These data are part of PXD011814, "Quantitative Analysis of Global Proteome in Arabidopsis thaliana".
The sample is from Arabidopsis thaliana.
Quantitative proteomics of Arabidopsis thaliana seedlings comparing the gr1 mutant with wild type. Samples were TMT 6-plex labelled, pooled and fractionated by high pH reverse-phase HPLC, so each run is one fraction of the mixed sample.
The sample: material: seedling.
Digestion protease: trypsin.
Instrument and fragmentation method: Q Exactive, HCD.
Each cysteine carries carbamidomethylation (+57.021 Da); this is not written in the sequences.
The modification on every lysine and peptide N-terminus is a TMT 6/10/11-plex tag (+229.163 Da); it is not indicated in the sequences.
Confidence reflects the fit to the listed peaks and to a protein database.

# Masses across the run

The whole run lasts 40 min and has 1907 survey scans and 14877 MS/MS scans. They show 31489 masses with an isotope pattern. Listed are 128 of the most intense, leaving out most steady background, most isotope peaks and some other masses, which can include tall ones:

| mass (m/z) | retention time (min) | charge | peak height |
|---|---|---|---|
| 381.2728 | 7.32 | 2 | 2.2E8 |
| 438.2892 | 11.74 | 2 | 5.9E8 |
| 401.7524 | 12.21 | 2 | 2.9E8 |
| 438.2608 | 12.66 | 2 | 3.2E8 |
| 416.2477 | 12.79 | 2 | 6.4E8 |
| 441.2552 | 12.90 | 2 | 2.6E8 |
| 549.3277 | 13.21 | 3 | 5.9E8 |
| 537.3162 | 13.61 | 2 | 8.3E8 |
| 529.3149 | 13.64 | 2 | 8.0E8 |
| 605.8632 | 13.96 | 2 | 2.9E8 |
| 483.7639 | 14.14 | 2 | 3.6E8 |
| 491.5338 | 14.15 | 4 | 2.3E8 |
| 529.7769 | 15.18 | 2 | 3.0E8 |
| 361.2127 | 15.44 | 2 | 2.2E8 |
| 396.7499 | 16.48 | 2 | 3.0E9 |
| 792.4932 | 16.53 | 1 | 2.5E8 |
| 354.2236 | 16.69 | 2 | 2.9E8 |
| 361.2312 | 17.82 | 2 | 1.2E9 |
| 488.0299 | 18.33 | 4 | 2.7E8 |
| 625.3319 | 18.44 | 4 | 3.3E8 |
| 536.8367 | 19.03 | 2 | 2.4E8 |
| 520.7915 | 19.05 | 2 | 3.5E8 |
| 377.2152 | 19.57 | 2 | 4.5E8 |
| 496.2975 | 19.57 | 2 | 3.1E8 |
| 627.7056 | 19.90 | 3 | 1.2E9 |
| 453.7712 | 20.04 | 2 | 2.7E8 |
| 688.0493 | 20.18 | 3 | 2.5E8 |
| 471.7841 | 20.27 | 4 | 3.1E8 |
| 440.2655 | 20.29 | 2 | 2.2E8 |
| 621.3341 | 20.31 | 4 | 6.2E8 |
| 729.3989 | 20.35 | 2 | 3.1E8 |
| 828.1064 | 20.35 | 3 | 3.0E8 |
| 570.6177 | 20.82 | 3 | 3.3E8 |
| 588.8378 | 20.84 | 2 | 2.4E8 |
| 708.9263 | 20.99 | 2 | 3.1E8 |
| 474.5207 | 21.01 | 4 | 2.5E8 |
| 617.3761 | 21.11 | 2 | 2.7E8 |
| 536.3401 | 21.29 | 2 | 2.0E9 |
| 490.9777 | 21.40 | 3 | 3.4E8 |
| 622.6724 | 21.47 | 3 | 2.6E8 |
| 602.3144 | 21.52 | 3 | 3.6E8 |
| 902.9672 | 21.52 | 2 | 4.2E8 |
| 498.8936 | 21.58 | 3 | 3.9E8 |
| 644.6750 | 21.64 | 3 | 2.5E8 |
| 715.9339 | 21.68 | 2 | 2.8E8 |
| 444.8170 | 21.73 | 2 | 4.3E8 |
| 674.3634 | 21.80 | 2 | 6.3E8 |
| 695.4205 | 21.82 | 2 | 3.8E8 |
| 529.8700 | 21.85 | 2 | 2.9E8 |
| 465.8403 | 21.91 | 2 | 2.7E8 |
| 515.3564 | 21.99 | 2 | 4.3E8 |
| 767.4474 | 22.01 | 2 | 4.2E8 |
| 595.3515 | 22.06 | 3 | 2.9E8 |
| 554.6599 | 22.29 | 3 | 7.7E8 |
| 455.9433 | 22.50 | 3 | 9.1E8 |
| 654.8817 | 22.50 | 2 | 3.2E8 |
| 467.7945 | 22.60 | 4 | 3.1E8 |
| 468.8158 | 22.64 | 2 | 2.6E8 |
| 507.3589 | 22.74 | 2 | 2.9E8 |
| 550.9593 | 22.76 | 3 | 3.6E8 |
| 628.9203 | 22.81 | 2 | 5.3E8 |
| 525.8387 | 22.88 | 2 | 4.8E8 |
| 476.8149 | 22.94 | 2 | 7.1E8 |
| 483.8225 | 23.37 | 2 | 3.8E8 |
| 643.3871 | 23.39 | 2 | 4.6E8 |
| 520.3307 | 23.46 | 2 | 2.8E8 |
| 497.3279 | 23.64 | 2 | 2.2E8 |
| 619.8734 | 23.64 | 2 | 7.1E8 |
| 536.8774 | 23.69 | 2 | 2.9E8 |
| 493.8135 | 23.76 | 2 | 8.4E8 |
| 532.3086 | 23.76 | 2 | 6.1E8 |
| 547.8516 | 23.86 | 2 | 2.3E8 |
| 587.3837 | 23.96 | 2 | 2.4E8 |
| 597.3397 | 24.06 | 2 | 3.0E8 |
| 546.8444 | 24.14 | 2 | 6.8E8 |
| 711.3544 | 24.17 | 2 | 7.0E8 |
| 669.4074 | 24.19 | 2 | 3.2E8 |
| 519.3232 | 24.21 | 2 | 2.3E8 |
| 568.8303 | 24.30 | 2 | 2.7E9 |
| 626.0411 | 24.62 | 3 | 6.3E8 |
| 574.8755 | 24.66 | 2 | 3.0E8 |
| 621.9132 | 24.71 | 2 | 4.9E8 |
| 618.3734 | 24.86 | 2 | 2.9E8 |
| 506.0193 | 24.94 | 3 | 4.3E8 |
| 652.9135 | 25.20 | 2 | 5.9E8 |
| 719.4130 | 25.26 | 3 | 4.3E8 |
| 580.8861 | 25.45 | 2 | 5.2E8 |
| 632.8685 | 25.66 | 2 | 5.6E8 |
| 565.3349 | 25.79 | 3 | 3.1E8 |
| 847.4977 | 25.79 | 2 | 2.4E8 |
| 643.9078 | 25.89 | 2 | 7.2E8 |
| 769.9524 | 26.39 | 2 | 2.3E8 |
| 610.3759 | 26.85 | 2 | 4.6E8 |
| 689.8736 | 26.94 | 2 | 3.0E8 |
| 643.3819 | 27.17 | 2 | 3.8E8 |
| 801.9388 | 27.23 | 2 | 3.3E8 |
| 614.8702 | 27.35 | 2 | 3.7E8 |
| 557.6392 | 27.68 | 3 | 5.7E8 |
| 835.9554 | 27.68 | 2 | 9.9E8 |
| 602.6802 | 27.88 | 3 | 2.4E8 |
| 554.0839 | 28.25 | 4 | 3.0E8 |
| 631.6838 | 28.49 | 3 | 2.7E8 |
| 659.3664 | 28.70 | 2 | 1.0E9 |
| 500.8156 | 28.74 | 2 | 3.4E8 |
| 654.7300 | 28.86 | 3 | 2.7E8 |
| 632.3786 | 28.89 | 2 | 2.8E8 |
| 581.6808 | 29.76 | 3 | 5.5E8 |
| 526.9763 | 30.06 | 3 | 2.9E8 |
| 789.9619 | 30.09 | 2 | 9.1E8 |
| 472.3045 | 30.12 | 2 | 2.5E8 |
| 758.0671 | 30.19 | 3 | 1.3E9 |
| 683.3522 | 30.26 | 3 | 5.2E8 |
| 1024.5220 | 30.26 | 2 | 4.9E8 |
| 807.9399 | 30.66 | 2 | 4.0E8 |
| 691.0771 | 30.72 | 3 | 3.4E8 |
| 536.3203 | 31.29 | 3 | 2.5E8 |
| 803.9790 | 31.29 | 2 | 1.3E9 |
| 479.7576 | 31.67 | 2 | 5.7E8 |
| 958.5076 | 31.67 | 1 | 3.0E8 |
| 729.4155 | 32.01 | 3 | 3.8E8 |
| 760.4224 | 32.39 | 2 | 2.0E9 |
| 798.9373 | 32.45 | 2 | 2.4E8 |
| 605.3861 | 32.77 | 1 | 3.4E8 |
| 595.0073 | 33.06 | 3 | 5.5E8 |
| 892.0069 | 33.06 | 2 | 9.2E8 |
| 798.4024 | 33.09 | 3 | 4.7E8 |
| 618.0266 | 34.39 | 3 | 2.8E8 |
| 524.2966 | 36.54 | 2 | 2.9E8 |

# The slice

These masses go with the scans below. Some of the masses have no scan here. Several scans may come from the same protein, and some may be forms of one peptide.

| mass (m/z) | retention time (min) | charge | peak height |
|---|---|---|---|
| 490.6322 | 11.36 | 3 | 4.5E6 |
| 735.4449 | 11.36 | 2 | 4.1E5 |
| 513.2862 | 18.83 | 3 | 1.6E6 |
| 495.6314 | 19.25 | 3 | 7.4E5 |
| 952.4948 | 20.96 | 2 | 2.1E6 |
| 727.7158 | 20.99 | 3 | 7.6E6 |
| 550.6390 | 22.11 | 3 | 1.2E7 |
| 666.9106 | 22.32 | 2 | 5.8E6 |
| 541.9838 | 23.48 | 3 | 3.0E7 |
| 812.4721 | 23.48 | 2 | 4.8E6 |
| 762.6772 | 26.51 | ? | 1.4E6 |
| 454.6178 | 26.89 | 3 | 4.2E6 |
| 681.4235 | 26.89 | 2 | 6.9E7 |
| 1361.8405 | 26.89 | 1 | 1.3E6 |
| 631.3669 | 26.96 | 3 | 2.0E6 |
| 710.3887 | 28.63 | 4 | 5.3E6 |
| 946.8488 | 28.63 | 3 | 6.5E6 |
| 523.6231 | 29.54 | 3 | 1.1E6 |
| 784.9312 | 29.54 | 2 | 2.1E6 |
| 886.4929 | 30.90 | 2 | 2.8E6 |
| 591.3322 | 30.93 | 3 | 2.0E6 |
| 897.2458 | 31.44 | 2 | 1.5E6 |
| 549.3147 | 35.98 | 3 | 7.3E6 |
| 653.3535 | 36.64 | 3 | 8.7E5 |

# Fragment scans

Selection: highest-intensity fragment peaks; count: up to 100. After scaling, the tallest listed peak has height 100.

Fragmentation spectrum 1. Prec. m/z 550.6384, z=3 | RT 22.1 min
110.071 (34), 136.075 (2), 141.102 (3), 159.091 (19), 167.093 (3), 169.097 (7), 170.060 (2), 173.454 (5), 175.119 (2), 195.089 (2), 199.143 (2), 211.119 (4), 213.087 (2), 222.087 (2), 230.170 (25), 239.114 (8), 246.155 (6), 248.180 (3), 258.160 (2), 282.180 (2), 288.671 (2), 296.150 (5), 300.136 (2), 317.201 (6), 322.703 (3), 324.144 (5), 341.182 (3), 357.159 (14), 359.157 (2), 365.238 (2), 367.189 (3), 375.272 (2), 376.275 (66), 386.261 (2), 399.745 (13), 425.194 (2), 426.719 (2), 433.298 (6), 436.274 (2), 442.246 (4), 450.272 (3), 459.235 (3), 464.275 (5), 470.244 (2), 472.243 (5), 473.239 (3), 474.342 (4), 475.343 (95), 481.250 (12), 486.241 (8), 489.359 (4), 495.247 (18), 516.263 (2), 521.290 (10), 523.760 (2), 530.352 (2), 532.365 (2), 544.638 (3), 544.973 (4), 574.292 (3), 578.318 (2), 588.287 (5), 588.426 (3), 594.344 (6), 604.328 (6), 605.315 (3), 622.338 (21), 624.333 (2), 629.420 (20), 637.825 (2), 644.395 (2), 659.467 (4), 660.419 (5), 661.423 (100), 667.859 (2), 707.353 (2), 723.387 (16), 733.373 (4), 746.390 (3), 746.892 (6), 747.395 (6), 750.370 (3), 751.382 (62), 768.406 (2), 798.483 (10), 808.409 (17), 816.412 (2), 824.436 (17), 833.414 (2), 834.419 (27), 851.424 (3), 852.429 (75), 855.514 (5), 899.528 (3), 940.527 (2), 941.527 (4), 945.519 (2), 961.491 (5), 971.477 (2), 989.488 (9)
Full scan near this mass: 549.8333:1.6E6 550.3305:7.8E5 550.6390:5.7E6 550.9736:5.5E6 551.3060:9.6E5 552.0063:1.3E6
Peak annotations: y1+ at 376.275, y2+ at 475.343, y3+ at 661.423, y4+ at 798.483, y4++ at 399.745, y5+ at 899.528, y5++ at 450.272, b1+ at 317.201, b2+ at 464.275, b3+ at 521.290, b4+ at 622.338, b5+ at 751.382, b6+ at 852.429, b7+ at 989.488, b7++ at 495.247, b8++ at 588.287, b9++ at 637.825, y3-NH3+ at 644.395, y3-NH3++ at 322.703, b4-H2O+ at 604.328, b5-H2O+ at 733.373, b6-H2O+ at 834.419, b7-H2O+ at 971.477, b7-H2O++ at 486.241, a2+ at 436.274, a4+ at 594.344, a5+ at 723.387, a6+ at 824.436, a7+ at 961.491, precursor-H2O+++ at 544.638, internal TH-CO at 211.119, internal TH at 239.114, internal HW-CO at 296.150, internal HW at 324.144, internal THW at 425.194, H immonium at 110.071, W immonium at 159.091, tag ion at 230.170, precursor-H2O+++ isotope at 544.973
Likeliest peptide: SFGTETHWVK, 99%
From: Uracil phosphoribosyltransferase, chloroplastic (UPP, Q9M336)

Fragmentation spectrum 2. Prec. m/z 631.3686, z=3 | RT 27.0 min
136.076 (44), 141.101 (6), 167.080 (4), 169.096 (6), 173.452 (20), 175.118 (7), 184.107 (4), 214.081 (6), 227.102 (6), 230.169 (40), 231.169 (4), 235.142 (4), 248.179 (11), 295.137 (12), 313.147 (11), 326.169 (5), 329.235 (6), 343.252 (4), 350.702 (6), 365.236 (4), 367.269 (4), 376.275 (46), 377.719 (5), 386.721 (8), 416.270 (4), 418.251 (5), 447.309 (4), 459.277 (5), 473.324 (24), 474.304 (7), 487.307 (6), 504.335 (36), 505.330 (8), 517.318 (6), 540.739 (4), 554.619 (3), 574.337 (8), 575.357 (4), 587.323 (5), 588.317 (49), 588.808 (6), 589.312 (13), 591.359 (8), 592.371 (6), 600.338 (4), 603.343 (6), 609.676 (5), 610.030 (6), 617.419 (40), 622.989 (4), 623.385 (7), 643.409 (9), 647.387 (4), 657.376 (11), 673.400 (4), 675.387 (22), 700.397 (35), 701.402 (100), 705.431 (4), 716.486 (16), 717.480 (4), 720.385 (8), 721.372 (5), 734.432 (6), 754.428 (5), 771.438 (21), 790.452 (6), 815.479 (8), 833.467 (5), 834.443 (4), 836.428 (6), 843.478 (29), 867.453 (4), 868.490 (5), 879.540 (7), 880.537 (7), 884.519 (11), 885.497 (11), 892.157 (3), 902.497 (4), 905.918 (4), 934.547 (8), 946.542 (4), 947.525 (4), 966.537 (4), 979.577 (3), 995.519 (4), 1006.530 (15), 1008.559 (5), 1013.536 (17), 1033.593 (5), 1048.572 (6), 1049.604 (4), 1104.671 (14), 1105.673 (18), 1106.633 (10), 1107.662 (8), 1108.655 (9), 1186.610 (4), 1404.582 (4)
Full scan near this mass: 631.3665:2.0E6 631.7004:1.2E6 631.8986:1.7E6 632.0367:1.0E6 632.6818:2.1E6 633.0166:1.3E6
Peak annotations: y1+ at 376.275, y2+ at 504.335, y3+ at 617.419, y4+ at 716.486, y5+ at 879.540, b3+ at 459.277, b4+ at 588.317, b5+ at 701.402, b7+ at 885.497, b8+ at 1013.536, y2-NH3+ at 487.307, precursor++ at 946.542, Y immonium at 136.076, tag ion at 230.169, y5+ isotope at 880.537
Likeliest peptide: SAAELPSQYVLQK, 99%
From: Protein transport protein SEC24 B (SEC24B, Q9M291)
Probably mixed in: STVGTPAYIAPEVLSR (3+, m/z 630.69): y1+ at 175.118, b2+ at 418.251, y4+ at 474.304, b3+ at 517.318, b4+ at 574.337, y5+ at 603.343, b5+ at 675.387, y6+ at 700.397, y7+ at 771.438, b7+ at 843.478, y8+ at 884.519

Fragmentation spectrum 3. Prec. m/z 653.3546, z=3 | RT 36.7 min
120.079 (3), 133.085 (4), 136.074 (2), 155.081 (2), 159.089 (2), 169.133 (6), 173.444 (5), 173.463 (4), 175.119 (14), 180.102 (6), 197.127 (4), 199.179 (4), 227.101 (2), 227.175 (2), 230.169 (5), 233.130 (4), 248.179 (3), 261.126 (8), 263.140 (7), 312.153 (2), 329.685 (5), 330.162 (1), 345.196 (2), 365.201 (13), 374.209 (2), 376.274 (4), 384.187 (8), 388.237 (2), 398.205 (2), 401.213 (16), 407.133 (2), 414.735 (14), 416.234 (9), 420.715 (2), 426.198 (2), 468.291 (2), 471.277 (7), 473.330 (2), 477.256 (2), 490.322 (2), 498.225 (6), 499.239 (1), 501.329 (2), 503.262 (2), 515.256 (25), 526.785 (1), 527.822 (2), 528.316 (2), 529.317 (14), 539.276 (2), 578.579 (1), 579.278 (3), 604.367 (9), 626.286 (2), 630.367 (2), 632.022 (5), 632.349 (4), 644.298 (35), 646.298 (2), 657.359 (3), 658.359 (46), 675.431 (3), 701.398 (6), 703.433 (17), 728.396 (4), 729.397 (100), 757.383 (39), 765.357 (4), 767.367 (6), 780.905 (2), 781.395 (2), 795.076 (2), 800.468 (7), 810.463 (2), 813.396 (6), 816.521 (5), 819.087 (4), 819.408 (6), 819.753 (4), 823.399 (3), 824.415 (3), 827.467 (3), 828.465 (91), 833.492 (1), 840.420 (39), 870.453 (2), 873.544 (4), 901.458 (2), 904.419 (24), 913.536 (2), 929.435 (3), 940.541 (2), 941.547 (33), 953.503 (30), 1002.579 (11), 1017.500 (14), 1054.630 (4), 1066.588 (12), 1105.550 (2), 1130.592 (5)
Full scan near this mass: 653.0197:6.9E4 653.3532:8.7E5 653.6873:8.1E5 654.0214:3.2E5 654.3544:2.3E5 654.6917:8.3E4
Peak annotations: y1+ at 175.119, y3+ at 401.213, y4+ at 515.256, y5+ at 644.298, y6+ at 757.383, y7+ at 904.419, y8+ at 1017.500, y9+ at 1130.592, b1+ at 345.196, b2+ at 416.234, b3+ at 529.317, b4+ at 658.359, b5+ at 729.397, b6+ at 828.465, b7+ at 941.547, b8+ at 1054.630, y3-NH3+ at 384.187, y4-NH3+ at 498.225, y5-H2O+ at 626.286, y7-CH4SO+ at 840.420, y8-CH4SO+ at 953.503, y9-CH4SO+ at 1066.588, a2+ at 388.237, a4+ at 630.367, a5+ at 701.398, a6+ at 800.468, precursor-CH4SO+++ at 632.022, internal LL-CO at 199.179, internal PE at 227.101, internal LL at 227.175, internal LM(+15.99)-CO at 233.130, internal LM(+15.99) at 261.126, internal LLM(+15.99) at 374.209, tag ion at 230.169
Likeliest peptide: DAIEAVLLM(+15.99)IENPER, 99%
From: UDP-D-apiose/UDP-D-xylose synthase 2 (AXS2, Q9SGE0) (or a close relative)

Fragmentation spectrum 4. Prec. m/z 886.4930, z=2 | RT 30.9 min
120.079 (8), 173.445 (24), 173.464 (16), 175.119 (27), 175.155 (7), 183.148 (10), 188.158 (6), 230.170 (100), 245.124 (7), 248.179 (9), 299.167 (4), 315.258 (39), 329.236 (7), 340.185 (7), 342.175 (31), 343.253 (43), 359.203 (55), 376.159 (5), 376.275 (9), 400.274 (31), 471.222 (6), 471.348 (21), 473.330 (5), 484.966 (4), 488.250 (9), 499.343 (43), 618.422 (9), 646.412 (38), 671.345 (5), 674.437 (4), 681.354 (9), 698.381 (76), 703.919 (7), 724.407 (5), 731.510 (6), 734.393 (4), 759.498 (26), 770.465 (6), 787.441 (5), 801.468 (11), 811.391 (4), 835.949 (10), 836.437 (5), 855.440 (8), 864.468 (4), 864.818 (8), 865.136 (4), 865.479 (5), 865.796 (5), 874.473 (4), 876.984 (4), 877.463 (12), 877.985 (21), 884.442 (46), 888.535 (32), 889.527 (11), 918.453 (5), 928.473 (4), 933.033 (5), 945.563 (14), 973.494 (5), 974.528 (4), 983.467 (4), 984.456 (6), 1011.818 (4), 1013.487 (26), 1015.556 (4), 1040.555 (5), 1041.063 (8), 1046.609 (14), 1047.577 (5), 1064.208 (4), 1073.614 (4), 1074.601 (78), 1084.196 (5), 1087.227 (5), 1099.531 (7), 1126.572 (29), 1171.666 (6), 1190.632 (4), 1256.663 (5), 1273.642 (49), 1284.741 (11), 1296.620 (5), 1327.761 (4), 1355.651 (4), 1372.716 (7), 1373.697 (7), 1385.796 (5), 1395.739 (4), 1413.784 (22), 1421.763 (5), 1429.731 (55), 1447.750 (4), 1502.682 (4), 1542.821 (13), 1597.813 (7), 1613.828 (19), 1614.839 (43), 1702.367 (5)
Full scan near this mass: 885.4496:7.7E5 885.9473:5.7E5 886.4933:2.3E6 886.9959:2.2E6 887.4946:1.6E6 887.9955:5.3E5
Peak annotations: y1+ at 175.119, y3+ at 359.203, y4+ at 488.250, y6+ at 698.381, y8+ at 884.442, y9+ at 1013.487, y10+ at 1126.572, y11+ at 1273.642, y12+ at 1372.716, y13+ at 1429.731, b1+ at 343.253, b2+ at 400.274, b3+ at 499.343, b4+ at 646.412, b5+ at 759.498, b6+ at 888.535, b7+ at 945.563, b8+ at 1074.601, b9+ at 1171.666, b10+ at 1284.741, b11+ at 1413.784, y2-NH3+ at 245.124, y3-NH3+ at 342.175, y4-NH3+ at 471.222, y6-NH3+ at 681.354, a1+ at 315.258, a3+ at 471.348, a8+ at 1046.609, precursor-NH3++ at 877.985, internal EPI at 340.185, F immonium at 120.079, tag ion at 230.170
Likeliest peptide: IGVFIEGEPIEPSR, 99%
From: Acetyl-coenzyme A carboxylase carboxyl transferase subunit alpha, chloroplastic (CAC3, Q9LD43)

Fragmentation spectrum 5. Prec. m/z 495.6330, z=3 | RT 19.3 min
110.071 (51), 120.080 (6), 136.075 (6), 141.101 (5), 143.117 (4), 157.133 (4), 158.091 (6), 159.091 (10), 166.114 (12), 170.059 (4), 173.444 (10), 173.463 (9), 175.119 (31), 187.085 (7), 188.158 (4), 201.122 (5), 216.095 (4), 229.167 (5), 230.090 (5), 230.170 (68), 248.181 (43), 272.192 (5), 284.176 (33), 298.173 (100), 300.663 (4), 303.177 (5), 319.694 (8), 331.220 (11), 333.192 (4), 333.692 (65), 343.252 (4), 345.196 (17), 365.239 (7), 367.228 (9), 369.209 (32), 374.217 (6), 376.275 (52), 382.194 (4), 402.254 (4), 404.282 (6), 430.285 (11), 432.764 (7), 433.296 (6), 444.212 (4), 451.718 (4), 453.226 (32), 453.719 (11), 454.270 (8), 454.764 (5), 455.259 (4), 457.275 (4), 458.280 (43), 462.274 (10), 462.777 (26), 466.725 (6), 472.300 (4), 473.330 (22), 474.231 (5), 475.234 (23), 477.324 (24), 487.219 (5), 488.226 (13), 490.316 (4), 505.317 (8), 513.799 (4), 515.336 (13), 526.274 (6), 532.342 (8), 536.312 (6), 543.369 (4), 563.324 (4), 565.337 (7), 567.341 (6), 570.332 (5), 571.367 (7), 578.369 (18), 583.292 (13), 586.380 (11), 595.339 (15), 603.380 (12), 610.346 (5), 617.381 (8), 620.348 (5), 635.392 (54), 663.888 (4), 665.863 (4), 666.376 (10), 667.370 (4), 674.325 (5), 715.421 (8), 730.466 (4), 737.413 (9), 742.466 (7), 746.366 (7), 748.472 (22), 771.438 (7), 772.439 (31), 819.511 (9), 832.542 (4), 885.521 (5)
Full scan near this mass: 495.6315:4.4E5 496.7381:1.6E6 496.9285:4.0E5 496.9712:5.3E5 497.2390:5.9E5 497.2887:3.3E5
Peak annotations: y1+ at 376.275, y2+ at 477.324, y3+ at 578.369, y4+ at 635.392, y5+ at 748.472, y6+ at 819.511, b1+ at 345.196, b2+ at 458.280, b3+ at 595.339, b3++ at 298.173, b4+ at 666.376, b4++ at 333.692, b5+ at 737.413, b5++ at 369.209, y4-H2O+ at 617.381, y5-H2O+ at 730.466, a2+ at 430.285, a3+ at 567.341, H immonium at 110.071, tag ion at 230.170
Likeliest peptide: DLHAALGTTK, 99%
From: hypothetical protein (AT9943_LOCUS2331, A0A7G2DTF0)

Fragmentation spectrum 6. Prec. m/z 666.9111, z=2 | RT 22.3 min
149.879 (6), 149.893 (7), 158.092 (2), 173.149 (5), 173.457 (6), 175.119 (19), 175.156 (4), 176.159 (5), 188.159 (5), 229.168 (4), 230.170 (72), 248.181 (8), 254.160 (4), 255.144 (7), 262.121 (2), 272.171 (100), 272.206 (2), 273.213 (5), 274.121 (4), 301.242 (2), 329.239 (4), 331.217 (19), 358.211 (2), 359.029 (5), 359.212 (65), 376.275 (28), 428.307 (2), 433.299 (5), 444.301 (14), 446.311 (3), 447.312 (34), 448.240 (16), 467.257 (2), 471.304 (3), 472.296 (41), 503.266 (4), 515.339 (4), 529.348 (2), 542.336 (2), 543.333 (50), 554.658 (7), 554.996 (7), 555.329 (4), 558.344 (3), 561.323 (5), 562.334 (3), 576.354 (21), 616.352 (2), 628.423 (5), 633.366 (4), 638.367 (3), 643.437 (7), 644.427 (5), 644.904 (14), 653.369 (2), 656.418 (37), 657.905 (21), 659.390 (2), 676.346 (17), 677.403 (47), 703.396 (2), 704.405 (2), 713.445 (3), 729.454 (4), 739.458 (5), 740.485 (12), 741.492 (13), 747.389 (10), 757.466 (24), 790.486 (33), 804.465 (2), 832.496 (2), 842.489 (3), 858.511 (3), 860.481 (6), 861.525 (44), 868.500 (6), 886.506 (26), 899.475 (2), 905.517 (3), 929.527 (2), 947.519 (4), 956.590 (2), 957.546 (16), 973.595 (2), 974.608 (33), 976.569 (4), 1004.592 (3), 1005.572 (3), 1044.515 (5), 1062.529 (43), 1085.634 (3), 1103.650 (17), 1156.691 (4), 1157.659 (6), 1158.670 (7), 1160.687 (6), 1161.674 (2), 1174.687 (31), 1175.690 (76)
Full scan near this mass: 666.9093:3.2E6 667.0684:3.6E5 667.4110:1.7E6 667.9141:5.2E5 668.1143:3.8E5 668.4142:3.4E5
Peak annotations: y1+ at 376.275, y2+ at 447.312, y3+ at 576.354, y4+ at 677.403, y5+ at 790.486, y6+ at 861.525, y7+ at 974.608, b1+ at 359.212, b2+ at 472.296, b3+ at 543.333, b4+ at 656.418, b5+ at 757.466, b6+ at 886.506, b7+ at 957.546, y3-H2O+ at 558.344, y4-H2O+ at 659.390, y7-H2O+ at 956.590, b5-H2O+ at 739.458, b6-H2O+ at 868.500, a1+ at 331.217, a2+ at 444.301, a3+ at 515.339, a4+ at 628.423, a6+ at 858.511, precursor-H2O++ at 657.905, tag ion at 230.170
Likeliest peptide: EIALTEAK, 99%
From: Splicing factor SF3a60 homolog (ATO, Q9FG01)

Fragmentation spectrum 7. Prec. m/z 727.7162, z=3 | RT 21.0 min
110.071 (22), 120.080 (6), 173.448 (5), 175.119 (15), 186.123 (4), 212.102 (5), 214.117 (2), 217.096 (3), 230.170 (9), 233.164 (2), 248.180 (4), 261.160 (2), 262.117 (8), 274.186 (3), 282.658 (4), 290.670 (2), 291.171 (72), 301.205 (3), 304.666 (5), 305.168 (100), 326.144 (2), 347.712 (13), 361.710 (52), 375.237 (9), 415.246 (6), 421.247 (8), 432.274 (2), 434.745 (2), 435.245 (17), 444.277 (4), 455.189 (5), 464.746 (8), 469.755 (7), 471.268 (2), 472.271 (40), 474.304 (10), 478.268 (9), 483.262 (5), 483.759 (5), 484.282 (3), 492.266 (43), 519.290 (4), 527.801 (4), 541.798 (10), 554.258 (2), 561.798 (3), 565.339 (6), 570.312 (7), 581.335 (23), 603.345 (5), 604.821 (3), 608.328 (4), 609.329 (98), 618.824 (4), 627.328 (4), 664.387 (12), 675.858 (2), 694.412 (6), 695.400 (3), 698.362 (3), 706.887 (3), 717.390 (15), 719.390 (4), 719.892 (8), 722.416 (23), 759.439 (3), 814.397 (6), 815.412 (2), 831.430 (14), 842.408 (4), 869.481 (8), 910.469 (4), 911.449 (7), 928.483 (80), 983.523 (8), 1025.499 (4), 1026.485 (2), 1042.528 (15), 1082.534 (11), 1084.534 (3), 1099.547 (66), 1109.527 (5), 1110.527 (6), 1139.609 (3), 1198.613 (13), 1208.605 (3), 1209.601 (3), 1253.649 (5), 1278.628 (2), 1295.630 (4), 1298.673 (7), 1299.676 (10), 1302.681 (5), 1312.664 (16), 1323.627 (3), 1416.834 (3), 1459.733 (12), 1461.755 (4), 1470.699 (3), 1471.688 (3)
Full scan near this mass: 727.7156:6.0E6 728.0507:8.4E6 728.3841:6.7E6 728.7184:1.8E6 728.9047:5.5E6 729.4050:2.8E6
Peak annotations: y1+ at 175.119, y2+ at 274.186, y3+ at 375.237, y4+ at 474.304, y5+ at 603.345, y6+ at 717.390, y7+ at 831.430, y8+ at 928.483, y8++ at 464.746, y9+ at 1042.528, y10+ at 1099.547, y11+ at 1198.613, y12+ at 1312.664, y13+ at 1459.733, b1+ at 301.205, b2+ at 415.246, b3+ at 472.271, b4+ at 609.329, b4++ at 305.168, b5+ at 722.416, b5++ at 361.710, b6+ at 869.481, b6++ at 435.245, b7+ at 983.523, b7++ at 492.266, b8++ at 541.798, b9+ at 1139.609, b9++ at 570.312, b10+ at 1253.649, b10++ at 627.328, b11++ at 675.858, y7-NH3+ at 814.397, y8-H2O+ at 910.469, y8-NH3+ at 911.449, y9-NH3+ at 1025.499, y10-NH3+ at 1082.534, y12-NH3+ at 1295.630, b7-H2O++ at 483.262, b7-NH3++ at 483.759, b9-NH3++ at 561.798, b10-NH3++ at 618.824, a3+ at 444.277, a4+ at 581.335, internal NV-CO at 186.123, internal NP at 212.102, internal NV at 214.117, internal IF-CO at 233.164, internal IF at 261.160, internal FN at 262.117, internal NPN at 326.144, internal PNNE at 455.189, internal PNNEV at 554.258, H immonium at 110.071, F immonium at 120.080, tag ion at 230.170
Likeliest peptide: ANGHIFNVGNPNNEVTVR, 99%
From: UDP-D-apiose/UDP-D-xylose synthase 2 (AXS2, Q9SGE0) (or a close relative)

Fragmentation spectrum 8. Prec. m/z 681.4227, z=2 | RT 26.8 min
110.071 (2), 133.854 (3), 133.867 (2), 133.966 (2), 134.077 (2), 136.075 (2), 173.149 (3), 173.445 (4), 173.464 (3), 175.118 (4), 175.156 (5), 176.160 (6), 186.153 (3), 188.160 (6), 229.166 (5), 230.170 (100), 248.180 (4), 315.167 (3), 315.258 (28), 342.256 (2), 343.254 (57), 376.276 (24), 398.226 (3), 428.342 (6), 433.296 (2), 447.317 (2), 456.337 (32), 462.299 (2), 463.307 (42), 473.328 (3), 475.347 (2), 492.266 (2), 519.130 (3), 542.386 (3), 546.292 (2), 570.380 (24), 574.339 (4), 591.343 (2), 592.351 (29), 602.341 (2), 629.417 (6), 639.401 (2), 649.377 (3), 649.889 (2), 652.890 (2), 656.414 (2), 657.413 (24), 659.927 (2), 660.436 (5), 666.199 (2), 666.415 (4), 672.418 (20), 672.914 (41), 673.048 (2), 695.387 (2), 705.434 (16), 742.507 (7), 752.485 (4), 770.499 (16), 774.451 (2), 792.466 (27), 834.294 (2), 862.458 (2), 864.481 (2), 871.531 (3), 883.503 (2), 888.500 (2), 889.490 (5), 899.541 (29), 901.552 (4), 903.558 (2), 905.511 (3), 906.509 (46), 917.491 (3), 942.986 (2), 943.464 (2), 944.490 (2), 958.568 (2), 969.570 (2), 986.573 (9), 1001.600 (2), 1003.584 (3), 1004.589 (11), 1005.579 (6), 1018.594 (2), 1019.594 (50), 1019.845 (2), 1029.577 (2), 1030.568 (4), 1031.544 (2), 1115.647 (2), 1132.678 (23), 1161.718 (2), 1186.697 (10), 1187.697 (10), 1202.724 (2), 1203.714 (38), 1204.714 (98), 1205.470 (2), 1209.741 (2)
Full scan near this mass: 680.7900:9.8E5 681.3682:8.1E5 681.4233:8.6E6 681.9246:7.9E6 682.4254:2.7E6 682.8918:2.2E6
Peak annotations: y1+ at 376.276, y2+ at 463.307, y3+ at 592.351, y4+ at 705.434, y5+ at 792.466, y6+ at 906.509, y7+ at 1019.594, b1+ at 343.254, b2+ at 456.337, b3+ at 570.380, b4+ at 657.413, b5+ at 770.499, b6+ at 899.541, b7+ at 986.573, y3-H2O+ at 574.339, y5-H2O+ at 774.451, y6-H2O+ at 888.500, y6-NH3+ at 889.490, b4-H2O+ at 639.401, b5-H2O+ at 752.485, a1+ at 315.258, a2+ at 428.342, a3+ at 542.386, a4+ at 629.417, a5+ at 742.507, precursor-H2O++ at 672.418, precursor-NH3++ at 672.914, internal LNS at 315.167, tag ion at 230.170
Likeliest peptide: LLNSIESK, 99%
From: Probable plastid-lipid-associated protein 13, chloroplastic (PAP13, Q8S9M1)

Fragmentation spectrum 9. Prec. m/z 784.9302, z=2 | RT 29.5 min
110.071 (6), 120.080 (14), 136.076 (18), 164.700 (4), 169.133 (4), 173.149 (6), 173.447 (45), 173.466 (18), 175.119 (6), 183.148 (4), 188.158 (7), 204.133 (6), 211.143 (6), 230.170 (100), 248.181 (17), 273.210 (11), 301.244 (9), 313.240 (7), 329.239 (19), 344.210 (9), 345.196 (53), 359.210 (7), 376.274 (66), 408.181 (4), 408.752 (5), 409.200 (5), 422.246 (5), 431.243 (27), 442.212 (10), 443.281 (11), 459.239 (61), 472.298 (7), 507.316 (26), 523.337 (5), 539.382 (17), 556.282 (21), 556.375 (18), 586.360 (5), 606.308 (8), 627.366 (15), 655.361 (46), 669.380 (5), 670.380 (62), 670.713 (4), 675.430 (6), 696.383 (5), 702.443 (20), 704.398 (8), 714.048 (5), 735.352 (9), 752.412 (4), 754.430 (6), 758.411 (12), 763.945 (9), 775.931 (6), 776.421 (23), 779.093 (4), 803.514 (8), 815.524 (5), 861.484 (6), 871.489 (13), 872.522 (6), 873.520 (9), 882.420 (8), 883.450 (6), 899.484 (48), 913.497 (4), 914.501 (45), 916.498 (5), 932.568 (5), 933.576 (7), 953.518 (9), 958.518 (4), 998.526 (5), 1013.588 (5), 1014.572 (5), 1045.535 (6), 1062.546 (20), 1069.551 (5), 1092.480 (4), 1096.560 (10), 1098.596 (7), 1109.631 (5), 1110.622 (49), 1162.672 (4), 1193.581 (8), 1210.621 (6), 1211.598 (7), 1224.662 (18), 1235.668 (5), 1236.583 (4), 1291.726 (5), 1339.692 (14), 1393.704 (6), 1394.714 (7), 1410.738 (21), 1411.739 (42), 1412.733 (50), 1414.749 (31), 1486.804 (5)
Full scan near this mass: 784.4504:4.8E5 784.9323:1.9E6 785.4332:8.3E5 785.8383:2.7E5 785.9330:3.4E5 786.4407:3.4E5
Peak annotations: y1+ at 376.274, y2+ at 507.316, y3+ at 670.380, y5+ at 914.501, y7+ at 1110.622, y8+ at 1224.662, b1+ at 345.196, b2+ at 459.239, b4+ at 655.361, b6+ at 899.484, b7+ at 1062.546, b8+ at 1193.581, b2-NH3+ at 442.212, a2+ at 431.243, a4+ at 627.366, a6+ at 871.489, precursor-H2O++ at 775.931, precursor-NH3++ at 776.421, internal PVMIYM at 735.352, Y immonium at 136.076, tag ion at 230.170
Likeliest peptide: DNPVMIYMK, 99%
From: Monothiol glutaredoxin-S15, mitochondrial (GRXS15, Q8LBK6)

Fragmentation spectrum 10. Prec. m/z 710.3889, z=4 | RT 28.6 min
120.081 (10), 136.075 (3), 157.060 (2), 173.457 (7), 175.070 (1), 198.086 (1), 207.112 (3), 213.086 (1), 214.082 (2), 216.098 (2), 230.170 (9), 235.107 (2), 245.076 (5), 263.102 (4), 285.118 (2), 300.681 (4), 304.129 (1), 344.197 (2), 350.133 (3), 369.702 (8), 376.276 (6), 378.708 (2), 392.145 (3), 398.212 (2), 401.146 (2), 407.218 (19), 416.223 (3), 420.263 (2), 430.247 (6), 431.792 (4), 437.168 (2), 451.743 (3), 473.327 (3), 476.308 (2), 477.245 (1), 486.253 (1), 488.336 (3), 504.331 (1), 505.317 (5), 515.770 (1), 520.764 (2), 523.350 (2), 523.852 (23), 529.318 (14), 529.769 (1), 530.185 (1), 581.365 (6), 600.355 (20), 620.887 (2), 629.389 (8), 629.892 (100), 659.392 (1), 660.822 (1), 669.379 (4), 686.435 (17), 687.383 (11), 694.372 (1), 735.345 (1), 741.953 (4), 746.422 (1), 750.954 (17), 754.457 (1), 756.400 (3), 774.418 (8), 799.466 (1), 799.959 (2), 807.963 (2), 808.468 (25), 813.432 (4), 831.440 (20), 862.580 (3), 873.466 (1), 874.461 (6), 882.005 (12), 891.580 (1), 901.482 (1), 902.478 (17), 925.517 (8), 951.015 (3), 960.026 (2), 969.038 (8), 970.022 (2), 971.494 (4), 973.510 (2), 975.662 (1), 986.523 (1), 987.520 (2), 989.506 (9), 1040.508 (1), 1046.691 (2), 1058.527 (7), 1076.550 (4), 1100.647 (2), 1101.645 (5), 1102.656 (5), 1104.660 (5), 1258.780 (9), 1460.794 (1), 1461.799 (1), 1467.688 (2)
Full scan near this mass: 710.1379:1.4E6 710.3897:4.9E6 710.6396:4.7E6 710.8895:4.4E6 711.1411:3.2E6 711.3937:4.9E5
Peak annotations: y1+ at 376.276, y2+ at 505.317, y3+ at 862.580, y3++ at 431.792, y4+ at 975.662, y4++ at 488.336, y5+ at 1046.691, y5++ at 523.852, y6++ at 581.365, y7+ at 1258.780, y7++ at 629.892, y7+++ at 420.263, y8++ at 686.435, y9++ at 750.954, y10++ at 808.468, y11++ at 882.005, y12++ at 925.517, y13++ at 969.038, b2+ at 430.247, b3+ at 529.318, b4+ at 600.355, b5+ at 687.383, b6+ at 774.418, b7+ at 831.440, b8+ at 902.478, b9+ at 989.506, b10+ at 1076.550, b13+ at 1467.688, y7-H2O++ at 620.887, y9-H2O++ at 741.953, y10-H2O++ at 799.466, y10-NH3++ at 799.959, y13-H2O++ at 960.026, b5-H2O+ at 669.379, b6-H2O+ at 756.400, b7-H2O+ at 813.432, b9-H2O+ at 971.494, b10-H2O+ at 1058.527, a5+ at 659.392, a6+ at 746.422, internal SS-H2O at 157.060, internal SS at 175.070, internal SGA-H2O at 198.086, internal SF-CO at 207.112, internal PD at 213.086, internal SGA at 216.098, internal SF at 235.107, internal DE at 245.076, internal FD at 263.102, internal SFD at 350.133, internal FDE at 392.145, internal SSFD at 437.168, F immonium at 120.081, tag ion at 230.170
Likeliest peptide: AEVASSGASSFDELPDALKEK, 99%
From: Acetyl-coenzyme A carboxylase carboxyl transferase subunit alpha, chloroplastic (CAC3, Q9LD43)

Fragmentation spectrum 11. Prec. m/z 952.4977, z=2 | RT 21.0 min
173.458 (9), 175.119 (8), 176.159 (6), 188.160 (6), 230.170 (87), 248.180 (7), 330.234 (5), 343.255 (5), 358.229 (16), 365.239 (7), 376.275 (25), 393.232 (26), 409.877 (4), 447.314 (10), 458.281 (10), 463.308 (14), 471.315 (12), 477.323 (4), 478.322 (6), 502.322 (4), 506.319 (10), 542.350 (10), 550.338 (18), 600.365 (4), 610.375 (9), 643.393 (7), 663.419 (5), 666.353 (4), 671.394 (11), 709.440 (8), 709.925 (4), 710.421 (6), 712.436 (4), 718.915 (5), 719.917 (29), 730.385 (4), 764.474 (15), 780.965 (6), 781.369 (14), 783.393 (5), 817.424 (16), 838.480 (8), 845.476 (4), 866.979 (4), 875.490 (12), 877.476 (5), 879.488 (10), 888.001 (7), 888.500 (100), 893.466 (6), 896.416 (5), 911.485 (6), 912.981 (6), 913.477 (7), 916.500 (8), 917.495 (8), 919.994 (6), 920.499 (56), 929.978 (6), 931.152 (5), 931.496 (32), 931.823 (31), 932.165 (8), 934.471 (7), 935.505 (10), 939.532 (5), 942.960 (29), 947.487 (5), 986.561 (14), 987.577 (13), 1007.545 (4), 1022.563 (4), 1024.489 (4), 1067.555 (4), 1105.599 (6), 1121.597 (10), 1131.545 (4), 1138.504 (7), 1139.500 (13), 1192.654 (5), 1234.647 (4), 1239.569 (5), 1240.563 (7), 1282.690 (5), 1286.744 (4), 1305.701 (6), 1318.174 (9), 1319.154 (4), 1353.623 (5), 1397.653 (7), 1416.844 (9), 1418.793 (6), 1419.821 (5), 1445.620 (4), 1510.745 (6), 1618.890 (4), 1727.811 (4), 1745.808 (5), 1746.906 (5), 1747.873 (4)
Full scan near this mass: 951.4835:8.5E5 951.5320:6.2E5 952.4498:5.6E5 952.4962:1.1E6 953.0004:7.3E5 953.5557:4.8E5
Peak annotations: y1+ at 376.275, y2+ at 447.314, y3+ at 610.375, y4+ at 709.440, y5+ at 838.480, y6+ at 939.532, b1+ at 358.229, b2+ at 471.315, b3+ at 542.350, b4+ at 671.394, a1+ at 330.234, a4+ at 643.393, precursor-CH4SO++ at 920.499, tag ion at 230.170
Likeliest peptide: QLAEM(+15.99)M(+15.99)TEVYAK, 90%
From: UDP-D-apiose/UDP-D-xylose synthase 2 (AXS2, Q9SGE0) (or a close relative)

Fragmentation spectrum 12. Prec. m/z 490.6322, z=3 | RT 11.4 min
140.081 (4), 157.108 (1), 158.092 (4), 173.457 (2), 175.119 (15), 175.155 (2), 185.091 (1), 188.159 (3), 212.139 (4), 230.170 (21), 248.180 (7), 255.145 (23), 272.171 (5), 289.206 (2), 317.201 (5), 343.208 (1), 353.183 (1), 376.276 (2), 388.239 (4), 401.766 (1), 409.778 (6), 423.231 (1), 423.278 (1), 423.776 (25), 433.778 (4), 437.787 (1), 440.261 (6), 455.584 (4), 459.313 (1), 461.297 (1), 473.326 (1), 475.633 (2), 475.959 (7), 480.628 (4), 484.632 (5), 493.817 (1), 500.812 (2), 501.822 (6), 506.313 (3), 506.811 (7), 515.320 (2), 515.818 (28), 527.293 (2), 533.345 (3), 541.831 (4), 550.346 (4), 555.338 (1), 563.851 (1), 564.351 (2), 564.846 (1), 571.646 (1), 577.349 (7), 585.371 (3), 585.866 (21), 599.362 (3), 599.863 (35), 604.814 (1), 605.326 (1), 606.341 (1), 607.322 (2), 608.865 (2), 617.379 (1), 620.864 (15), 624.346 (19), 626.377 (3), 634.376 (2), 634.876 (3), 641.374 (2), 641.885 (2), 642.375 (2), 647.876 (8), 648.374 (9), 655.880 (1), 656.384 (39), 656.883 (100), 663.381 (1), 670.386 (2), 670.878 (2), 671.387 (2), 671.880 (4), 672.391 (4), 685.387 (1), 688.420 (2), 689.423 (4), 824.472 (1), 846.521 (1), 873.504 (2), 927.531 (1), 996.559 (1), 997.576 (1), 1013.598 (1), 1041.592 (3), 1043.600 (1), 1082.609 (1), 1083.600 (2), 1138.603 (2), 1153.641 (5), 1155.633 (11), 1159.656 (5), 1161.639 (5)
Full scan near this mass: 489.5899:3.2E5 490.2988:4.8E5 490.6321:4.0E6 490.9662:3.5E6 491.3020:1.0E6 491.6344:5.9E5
Peak annotations: y1+ at 175.119, y2+ at 272.171, y3+ at 343.208, y4+ at 440.261, y5+ at 527.293, y6+ at 624.346, y8++ at 541.831, y9++ at 577.349, b1+ at 317.201, b2+ at 388.239, b4++ at 423.776, b6++ at 515.818, b8++ at 599.863, y1-H2O+ at 157.108, y1-NH3+ at 158.092, y2-NH3+ at 255.145, y4-NH3+ at 423.231, y6-H2O+ at 606.341, y6-NH3+ at 607.322, b6-NH3+ at 1013.598, b6-H2O++ at 506.811, b7-H2O++ at 555.338, a1+ at 289.206, a3+ at 461.297, precursor-H2O+++ at 484.632, internal PSPA at 353.183, tag ion at 230.170
Likeliest peptide: SATKPSPAPR, 99%
From: non-specific serine/threonine protein kinase (C24_LOCUS9561, A0A5S9X3M0)

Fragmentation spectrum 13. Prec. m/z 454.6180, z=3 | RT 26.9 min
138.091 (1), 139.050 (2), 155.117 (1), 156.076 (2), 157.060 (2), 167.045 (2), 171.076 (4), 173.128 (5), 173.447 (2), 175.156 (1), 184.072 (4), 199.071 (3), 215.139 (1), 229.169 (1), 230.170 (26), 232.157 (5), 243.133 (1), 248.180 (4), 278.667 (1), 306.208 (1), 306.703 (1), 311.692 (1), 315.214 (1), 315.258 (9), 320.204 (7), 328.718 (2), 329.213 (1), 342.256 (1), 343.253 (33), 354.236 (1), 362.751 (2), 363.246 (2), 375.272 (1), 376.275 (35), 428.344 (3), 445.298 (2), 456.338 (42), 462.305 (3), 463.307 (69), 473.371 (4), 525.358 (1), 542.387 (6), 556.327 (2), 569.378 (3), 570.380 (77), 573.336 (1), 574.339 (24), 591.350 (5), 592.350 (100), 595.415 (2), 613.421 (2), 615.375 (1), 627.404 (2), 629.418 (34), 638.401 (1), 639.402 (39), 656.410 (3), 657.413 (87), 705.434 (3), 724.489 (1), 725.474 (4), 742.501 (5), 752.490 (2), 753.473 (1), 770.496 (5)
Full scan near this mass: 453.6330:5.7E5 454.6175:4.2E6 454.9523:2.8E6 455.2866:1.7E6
The same neutral mass as scan 8, in a different charge state and at about the same time. Recurring here: that scan's b2+, b3+, b4+, b5+, y1+, y2+, y3+ and y4+.
Peak annotations: y1+ at 376.275, y2+ at 463.307, y2++ at 232.157, y3+ at 592.350, y4+ at 705.434, b1+ at 343.253, b2+ at 456.338, b3+ at 570.380, b4+ at 657.413, b5+ at 770.496, y2-H2O+ at 445.298, y3-H2O+ at 574.339, b4-H2O+ at 639.402, b5-H2O+ at 752.490, b5-NH3+ at 753.473, a1+ at 315.258, a2+ at 428.344, a3+ at 542.387, a4+ at 629.418, a5+ at 742.501, internal IE-CO at 215.139, internal IE at 243.133, tag ion at 230.170
Likeliest peptide: LLNSIESK, 99%
From: Probable plastid-lipid-associated protein 13, chloroplastic (PAP13, Q8S9M1)

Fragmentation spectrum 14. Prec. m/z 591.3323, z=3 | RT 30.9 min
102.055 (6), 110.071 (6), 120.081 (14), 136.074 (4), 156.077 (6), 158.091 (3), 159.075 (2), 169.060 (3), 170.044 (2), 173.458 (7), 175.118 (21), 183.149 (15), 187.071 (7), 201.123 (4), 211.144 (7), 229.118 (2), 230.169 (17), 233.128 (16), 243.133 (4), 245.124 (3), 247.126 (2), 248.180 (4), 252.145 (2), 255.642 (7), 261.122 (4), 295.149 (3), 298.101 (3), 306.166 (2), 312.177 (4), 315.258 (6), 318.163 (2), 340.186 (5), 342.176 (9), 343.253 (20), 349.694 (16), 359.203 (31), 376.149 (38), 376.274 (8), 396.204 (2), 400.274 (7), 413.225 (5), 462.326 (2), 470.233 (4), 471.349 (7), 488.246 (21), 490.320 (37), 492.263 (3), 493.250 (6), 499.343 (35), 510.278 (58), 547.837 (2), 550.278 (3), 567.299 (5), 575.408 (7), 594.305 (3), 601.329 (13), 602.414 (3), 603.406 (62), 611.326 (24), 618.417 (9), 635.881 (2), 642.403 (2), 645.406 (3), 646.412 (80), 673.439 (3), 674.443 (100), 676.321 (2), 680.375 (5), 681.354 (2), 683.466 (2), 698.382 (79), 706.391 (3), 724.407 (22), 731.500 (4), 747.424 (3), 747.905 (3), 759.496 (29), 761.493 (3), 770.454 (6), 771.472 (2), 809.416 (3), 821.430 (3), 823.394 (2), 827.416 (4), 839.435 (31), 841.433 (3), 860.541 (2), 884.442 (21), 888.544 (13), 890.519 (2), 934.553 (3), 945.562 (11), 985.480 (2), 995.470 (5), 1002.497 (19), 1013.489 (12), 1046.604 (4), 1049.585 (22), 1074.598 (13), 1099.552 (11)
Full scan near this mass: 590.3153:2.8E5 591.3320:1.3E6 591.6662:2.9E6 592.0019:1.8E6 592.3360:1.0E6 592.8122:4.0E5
Same neutral mass as scan 4, in a different charge state and at about the same time. Shared peaks include scan 4's b7+, b8+, y1+, y3+, y4+, y6+, y8+ and y9+.
Peak annotations: y1+ at 175.118, y3+ at 359.203, y4+ at 488.246, y5+ at 601.329, y6+ at 698.382, y6++ at 349.694, y8+ at 884.442, y9+ at 1013.489, b1+ at 343.253, b2+ at 400.274, b3+ at 499.343, b4+ at 646.412, b5+ at 759.496, b6+ at 888.544, b7+ at 945.562, b8+ at 1074.598, y1-NH3+ at 158.091, y2-NH3+ at 245.124, y3-NH3+ at 342.176, y4-H2O+ at 470.233, y6-H2O+ at 680.375, y6-NH3+ at 681.354, y7-H2O+ at 809.416, y9-H2O+ at 995.470, a1+ at 315.258, a3+ at 471.349, a4+ at 618.417, a5+ at 731.500, a6+ at 860.541, a8+ at 1046.604, internal EG-CO at 159.075, internal EG-H2O at 169.060, internal PI-CO at 183.149, internal EG at 187.071, internal PI at 211.144, internal IE at 243.133, internal EPI at 340.186, E immonium at 102.055, F immonium at 120.081, tag ion at 230.169
Likeliest peptide: IGVFIEGEPIEPSR, 99%
From: Acetyl-coenzyme A carboxylase carboxyl transferase subunit alpha, chloroplastic (CAC3, Q9LD43)

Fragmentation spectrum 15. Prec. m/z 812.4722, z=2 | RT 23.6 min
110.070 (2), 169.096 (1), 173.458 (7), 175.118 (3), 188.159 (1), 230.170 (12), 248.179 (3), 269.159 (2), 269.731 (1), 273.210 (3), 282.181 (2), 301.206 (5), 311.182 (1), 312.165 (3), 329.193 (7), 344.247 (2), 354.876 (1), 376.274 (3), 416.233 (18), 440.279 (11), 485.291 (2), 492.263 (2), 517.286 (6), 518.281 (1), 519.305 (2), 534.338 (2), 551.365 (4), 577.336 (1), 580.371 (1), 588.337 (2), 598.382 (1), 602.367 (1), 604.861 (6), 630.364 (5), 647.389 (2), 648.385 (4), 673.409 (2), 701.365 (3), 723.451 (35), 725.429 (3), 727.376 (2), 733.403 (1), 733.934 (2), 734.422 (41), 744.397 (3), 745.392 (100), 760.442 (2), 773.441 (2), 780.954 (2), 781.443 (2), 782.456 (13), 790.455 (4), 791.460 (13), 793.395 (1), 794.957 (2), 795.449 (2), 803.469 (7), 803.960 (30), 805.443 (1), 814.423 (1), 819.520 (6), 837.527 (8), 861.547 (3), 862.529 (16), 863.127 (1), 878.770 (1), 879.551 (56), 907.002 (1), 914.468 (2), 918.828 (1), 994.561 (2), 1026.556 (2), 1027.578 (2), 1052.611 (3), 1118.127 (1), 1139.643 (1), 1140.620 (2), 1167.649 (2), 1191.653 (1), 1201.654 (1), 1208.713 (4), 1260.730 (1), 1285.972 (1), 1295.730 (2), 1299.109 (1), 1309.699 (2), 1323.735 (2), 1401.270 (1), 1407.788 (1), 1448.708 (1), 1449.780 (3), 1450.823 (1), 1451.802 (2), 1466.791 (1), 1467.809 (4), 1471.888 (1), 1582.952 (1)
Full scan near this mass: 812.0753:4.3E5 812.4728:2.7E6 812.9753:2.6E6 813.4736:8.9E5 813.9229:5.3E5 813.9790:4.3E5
Peak annotations: y1+ at 175.118, y3+ at 329.193, y4+ at 485.291, y5+ at 598.382, y8+ at 879.551, y8++ at 440.279, y9+ at 994.561, y11+ at 1208.713, y11++ at 604.861, y12+ at 1323.735, b1+ at 301.206, b2+ at 416.233, b3+ at 517.286, b4+ at 630.364, b5+ at 745.392, b8+ at 1026.556, b9+ at 1139.643, b10+ at 1295.730, b10++ at 648.385, b12++ at 725.429, y3-H2O+ at 311.182, y3-NH3+ at 312.165, y8-NH3+ at 862.529, b5-H2O+ at 727.376, a1+ at 273.210, a4+ at 602.367, precursor-H2O++ at 803.469, precursor-NH3++ at 803.960, internal PA at 169.096, internal PAL at 282.181, internal PALLR at 551.365, tag ion at 230.170
Likeliest peptide: ADTLDPALLRPGR, 99%
From: 26S proteasome regulatory subunit 6B homolog (RPT3, Q9SEI4)

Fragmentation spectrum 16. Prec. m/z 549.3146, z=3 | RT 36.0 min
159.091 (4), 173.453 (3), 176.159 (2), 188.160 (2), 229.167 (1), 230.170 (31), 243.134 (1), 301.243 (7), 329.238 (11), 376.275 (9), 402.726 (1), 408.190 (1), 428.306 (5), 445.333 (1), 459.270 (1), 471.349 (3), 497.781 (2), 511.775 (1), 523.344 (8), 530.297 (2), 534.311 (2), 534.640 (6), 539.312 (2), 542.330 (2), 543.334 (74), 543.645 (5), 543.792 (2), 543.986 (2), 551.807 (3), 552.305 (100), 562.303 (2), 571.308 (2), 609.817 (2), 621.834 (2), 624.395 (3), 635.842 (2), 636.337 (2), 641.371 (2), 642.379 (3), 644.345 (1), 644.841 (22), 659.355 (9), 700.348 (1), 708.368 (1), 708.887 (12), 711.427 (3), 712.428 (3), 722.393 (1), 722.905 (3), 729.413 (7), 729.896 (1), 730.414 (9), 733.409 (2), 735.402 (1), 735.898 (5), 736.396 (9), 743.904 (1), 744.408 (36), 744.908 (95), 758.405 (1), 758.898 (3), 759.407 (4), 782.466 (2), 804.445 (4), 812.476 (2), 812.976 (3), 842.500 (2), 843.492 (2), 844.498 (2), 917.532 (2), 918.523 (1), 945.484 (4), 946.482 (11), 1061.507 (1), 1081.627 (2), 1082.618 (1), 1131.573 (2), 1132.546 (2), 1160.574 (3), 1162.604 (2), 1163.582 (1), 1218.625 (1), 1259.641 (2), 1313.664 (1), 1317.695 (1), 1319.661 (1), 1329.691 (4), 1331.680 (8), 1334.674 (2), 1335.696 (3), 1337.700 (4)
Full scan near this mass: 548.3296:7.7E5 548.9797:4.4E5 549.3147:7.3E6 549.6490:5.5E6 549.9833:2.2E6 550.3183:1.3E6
Peak annotations: none made
Likeliest peptide: unassigned

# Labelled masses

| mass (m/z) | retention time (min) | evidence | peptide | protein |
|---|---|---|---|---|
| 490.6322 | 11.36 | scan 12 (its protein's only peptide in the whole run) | SATKPSPAPR | non-specific serine/threonine protein kinase (A0A5S9X3M0) (rests on one peptide) |
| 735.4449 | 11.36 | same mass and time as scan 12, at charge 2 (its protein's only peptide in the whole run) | SATKPSPAPR | non-specific serine/threonine protein kinase (A0A5S9X3M0) (rests on one peptide) |
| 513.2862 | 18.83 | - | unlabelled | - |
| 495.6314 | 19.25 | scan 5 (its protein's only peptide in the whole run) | DLHAALGTTK | hypothetical protein (A0A7G2DTF0) (rests on one peptide) |
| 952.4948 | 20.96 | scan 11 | QLAEM(+15.99)M(+15.99)TEVYAK | AXS2 (or a close relative) |
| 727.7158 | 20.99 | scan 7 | ANGHIFNVGNPNNEVTVR | AXS2 (or a close relative) |
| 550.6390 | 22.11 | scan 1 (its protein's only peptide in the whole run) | SFGTETHWVK | UPP (rests on one peptide) |
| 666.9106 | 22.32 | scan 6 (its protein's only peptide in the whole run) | EIALTEAK | ATO (rests on one peptide) |
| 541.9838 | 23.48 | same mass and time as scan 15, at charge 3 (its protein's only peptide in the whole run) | ADTLDPALLRPGR | RPT3 (rests on one peptide) |
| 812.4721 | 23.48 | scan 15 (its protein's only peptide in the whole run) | ADTLDPALLRPGR | RPT3 (rests on one peptide) |
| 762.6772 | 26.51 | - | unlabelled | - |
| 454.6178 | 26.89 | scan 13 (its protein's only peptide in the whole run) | LLNSIESK | PAP13 (rests on one peptide) |
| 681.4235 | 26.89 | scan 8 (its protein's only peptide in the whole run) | LLNSIESK | PAP13 (rests on one peptide) |
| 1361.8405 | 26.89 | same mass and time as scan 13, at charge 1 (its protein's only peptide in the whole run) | LLNSIESK | PAP13 (rests on one peptide) |
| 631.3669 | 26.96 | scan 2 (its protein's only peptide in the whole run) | SAAELPSQYVLQK | SEC24B (rests on one peptide) |
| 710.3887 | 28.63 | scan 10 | AEVASSGASSFDELPDALKEK | CAC3 |
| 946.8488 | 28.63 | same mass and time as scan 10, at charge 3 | AEVASSGASSFDELPDALKEK | CAC3 |
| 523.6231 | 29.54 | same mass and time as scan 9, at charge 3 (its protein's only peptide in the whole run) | DNPVMIYMK | GRXS15 (rests on one peptide) |
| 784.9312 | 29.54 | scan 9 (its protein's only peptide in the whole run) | DNPVMIYMK | GRXS15 (rests on one peptide) |
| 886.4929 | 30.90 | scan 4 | IGVFIEGEPIEPSR | CAC3 |
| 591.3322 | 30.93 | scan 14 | IGVFIEGEPIEPSR | CAC3 |
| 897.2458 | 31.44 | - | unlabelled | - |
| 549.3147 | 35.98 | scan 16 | unlabelled | - |
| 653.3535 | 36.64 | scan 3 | DAIEAVLLM(+15.99)IENPER | AXS2 (or a close relative) |

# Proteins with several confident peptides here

- Scans 3, 7 and 11: 3 peptides of UDP-D-apiose/UDP-D-xylose synthase 2 (AXS2, Q9SGE0). These scans cover residues 267-311 of its 389 residues. Each could also come from a close relative.
- Scans 4, 10 and 14: 2 peptides of Acetyl-coenzyme A carboxylase carboxyl transferase subunit alpha, chloroplastic (CAC3, Q9LD43). These scans cover residues 405-418 and 584-604 of its 769 residues.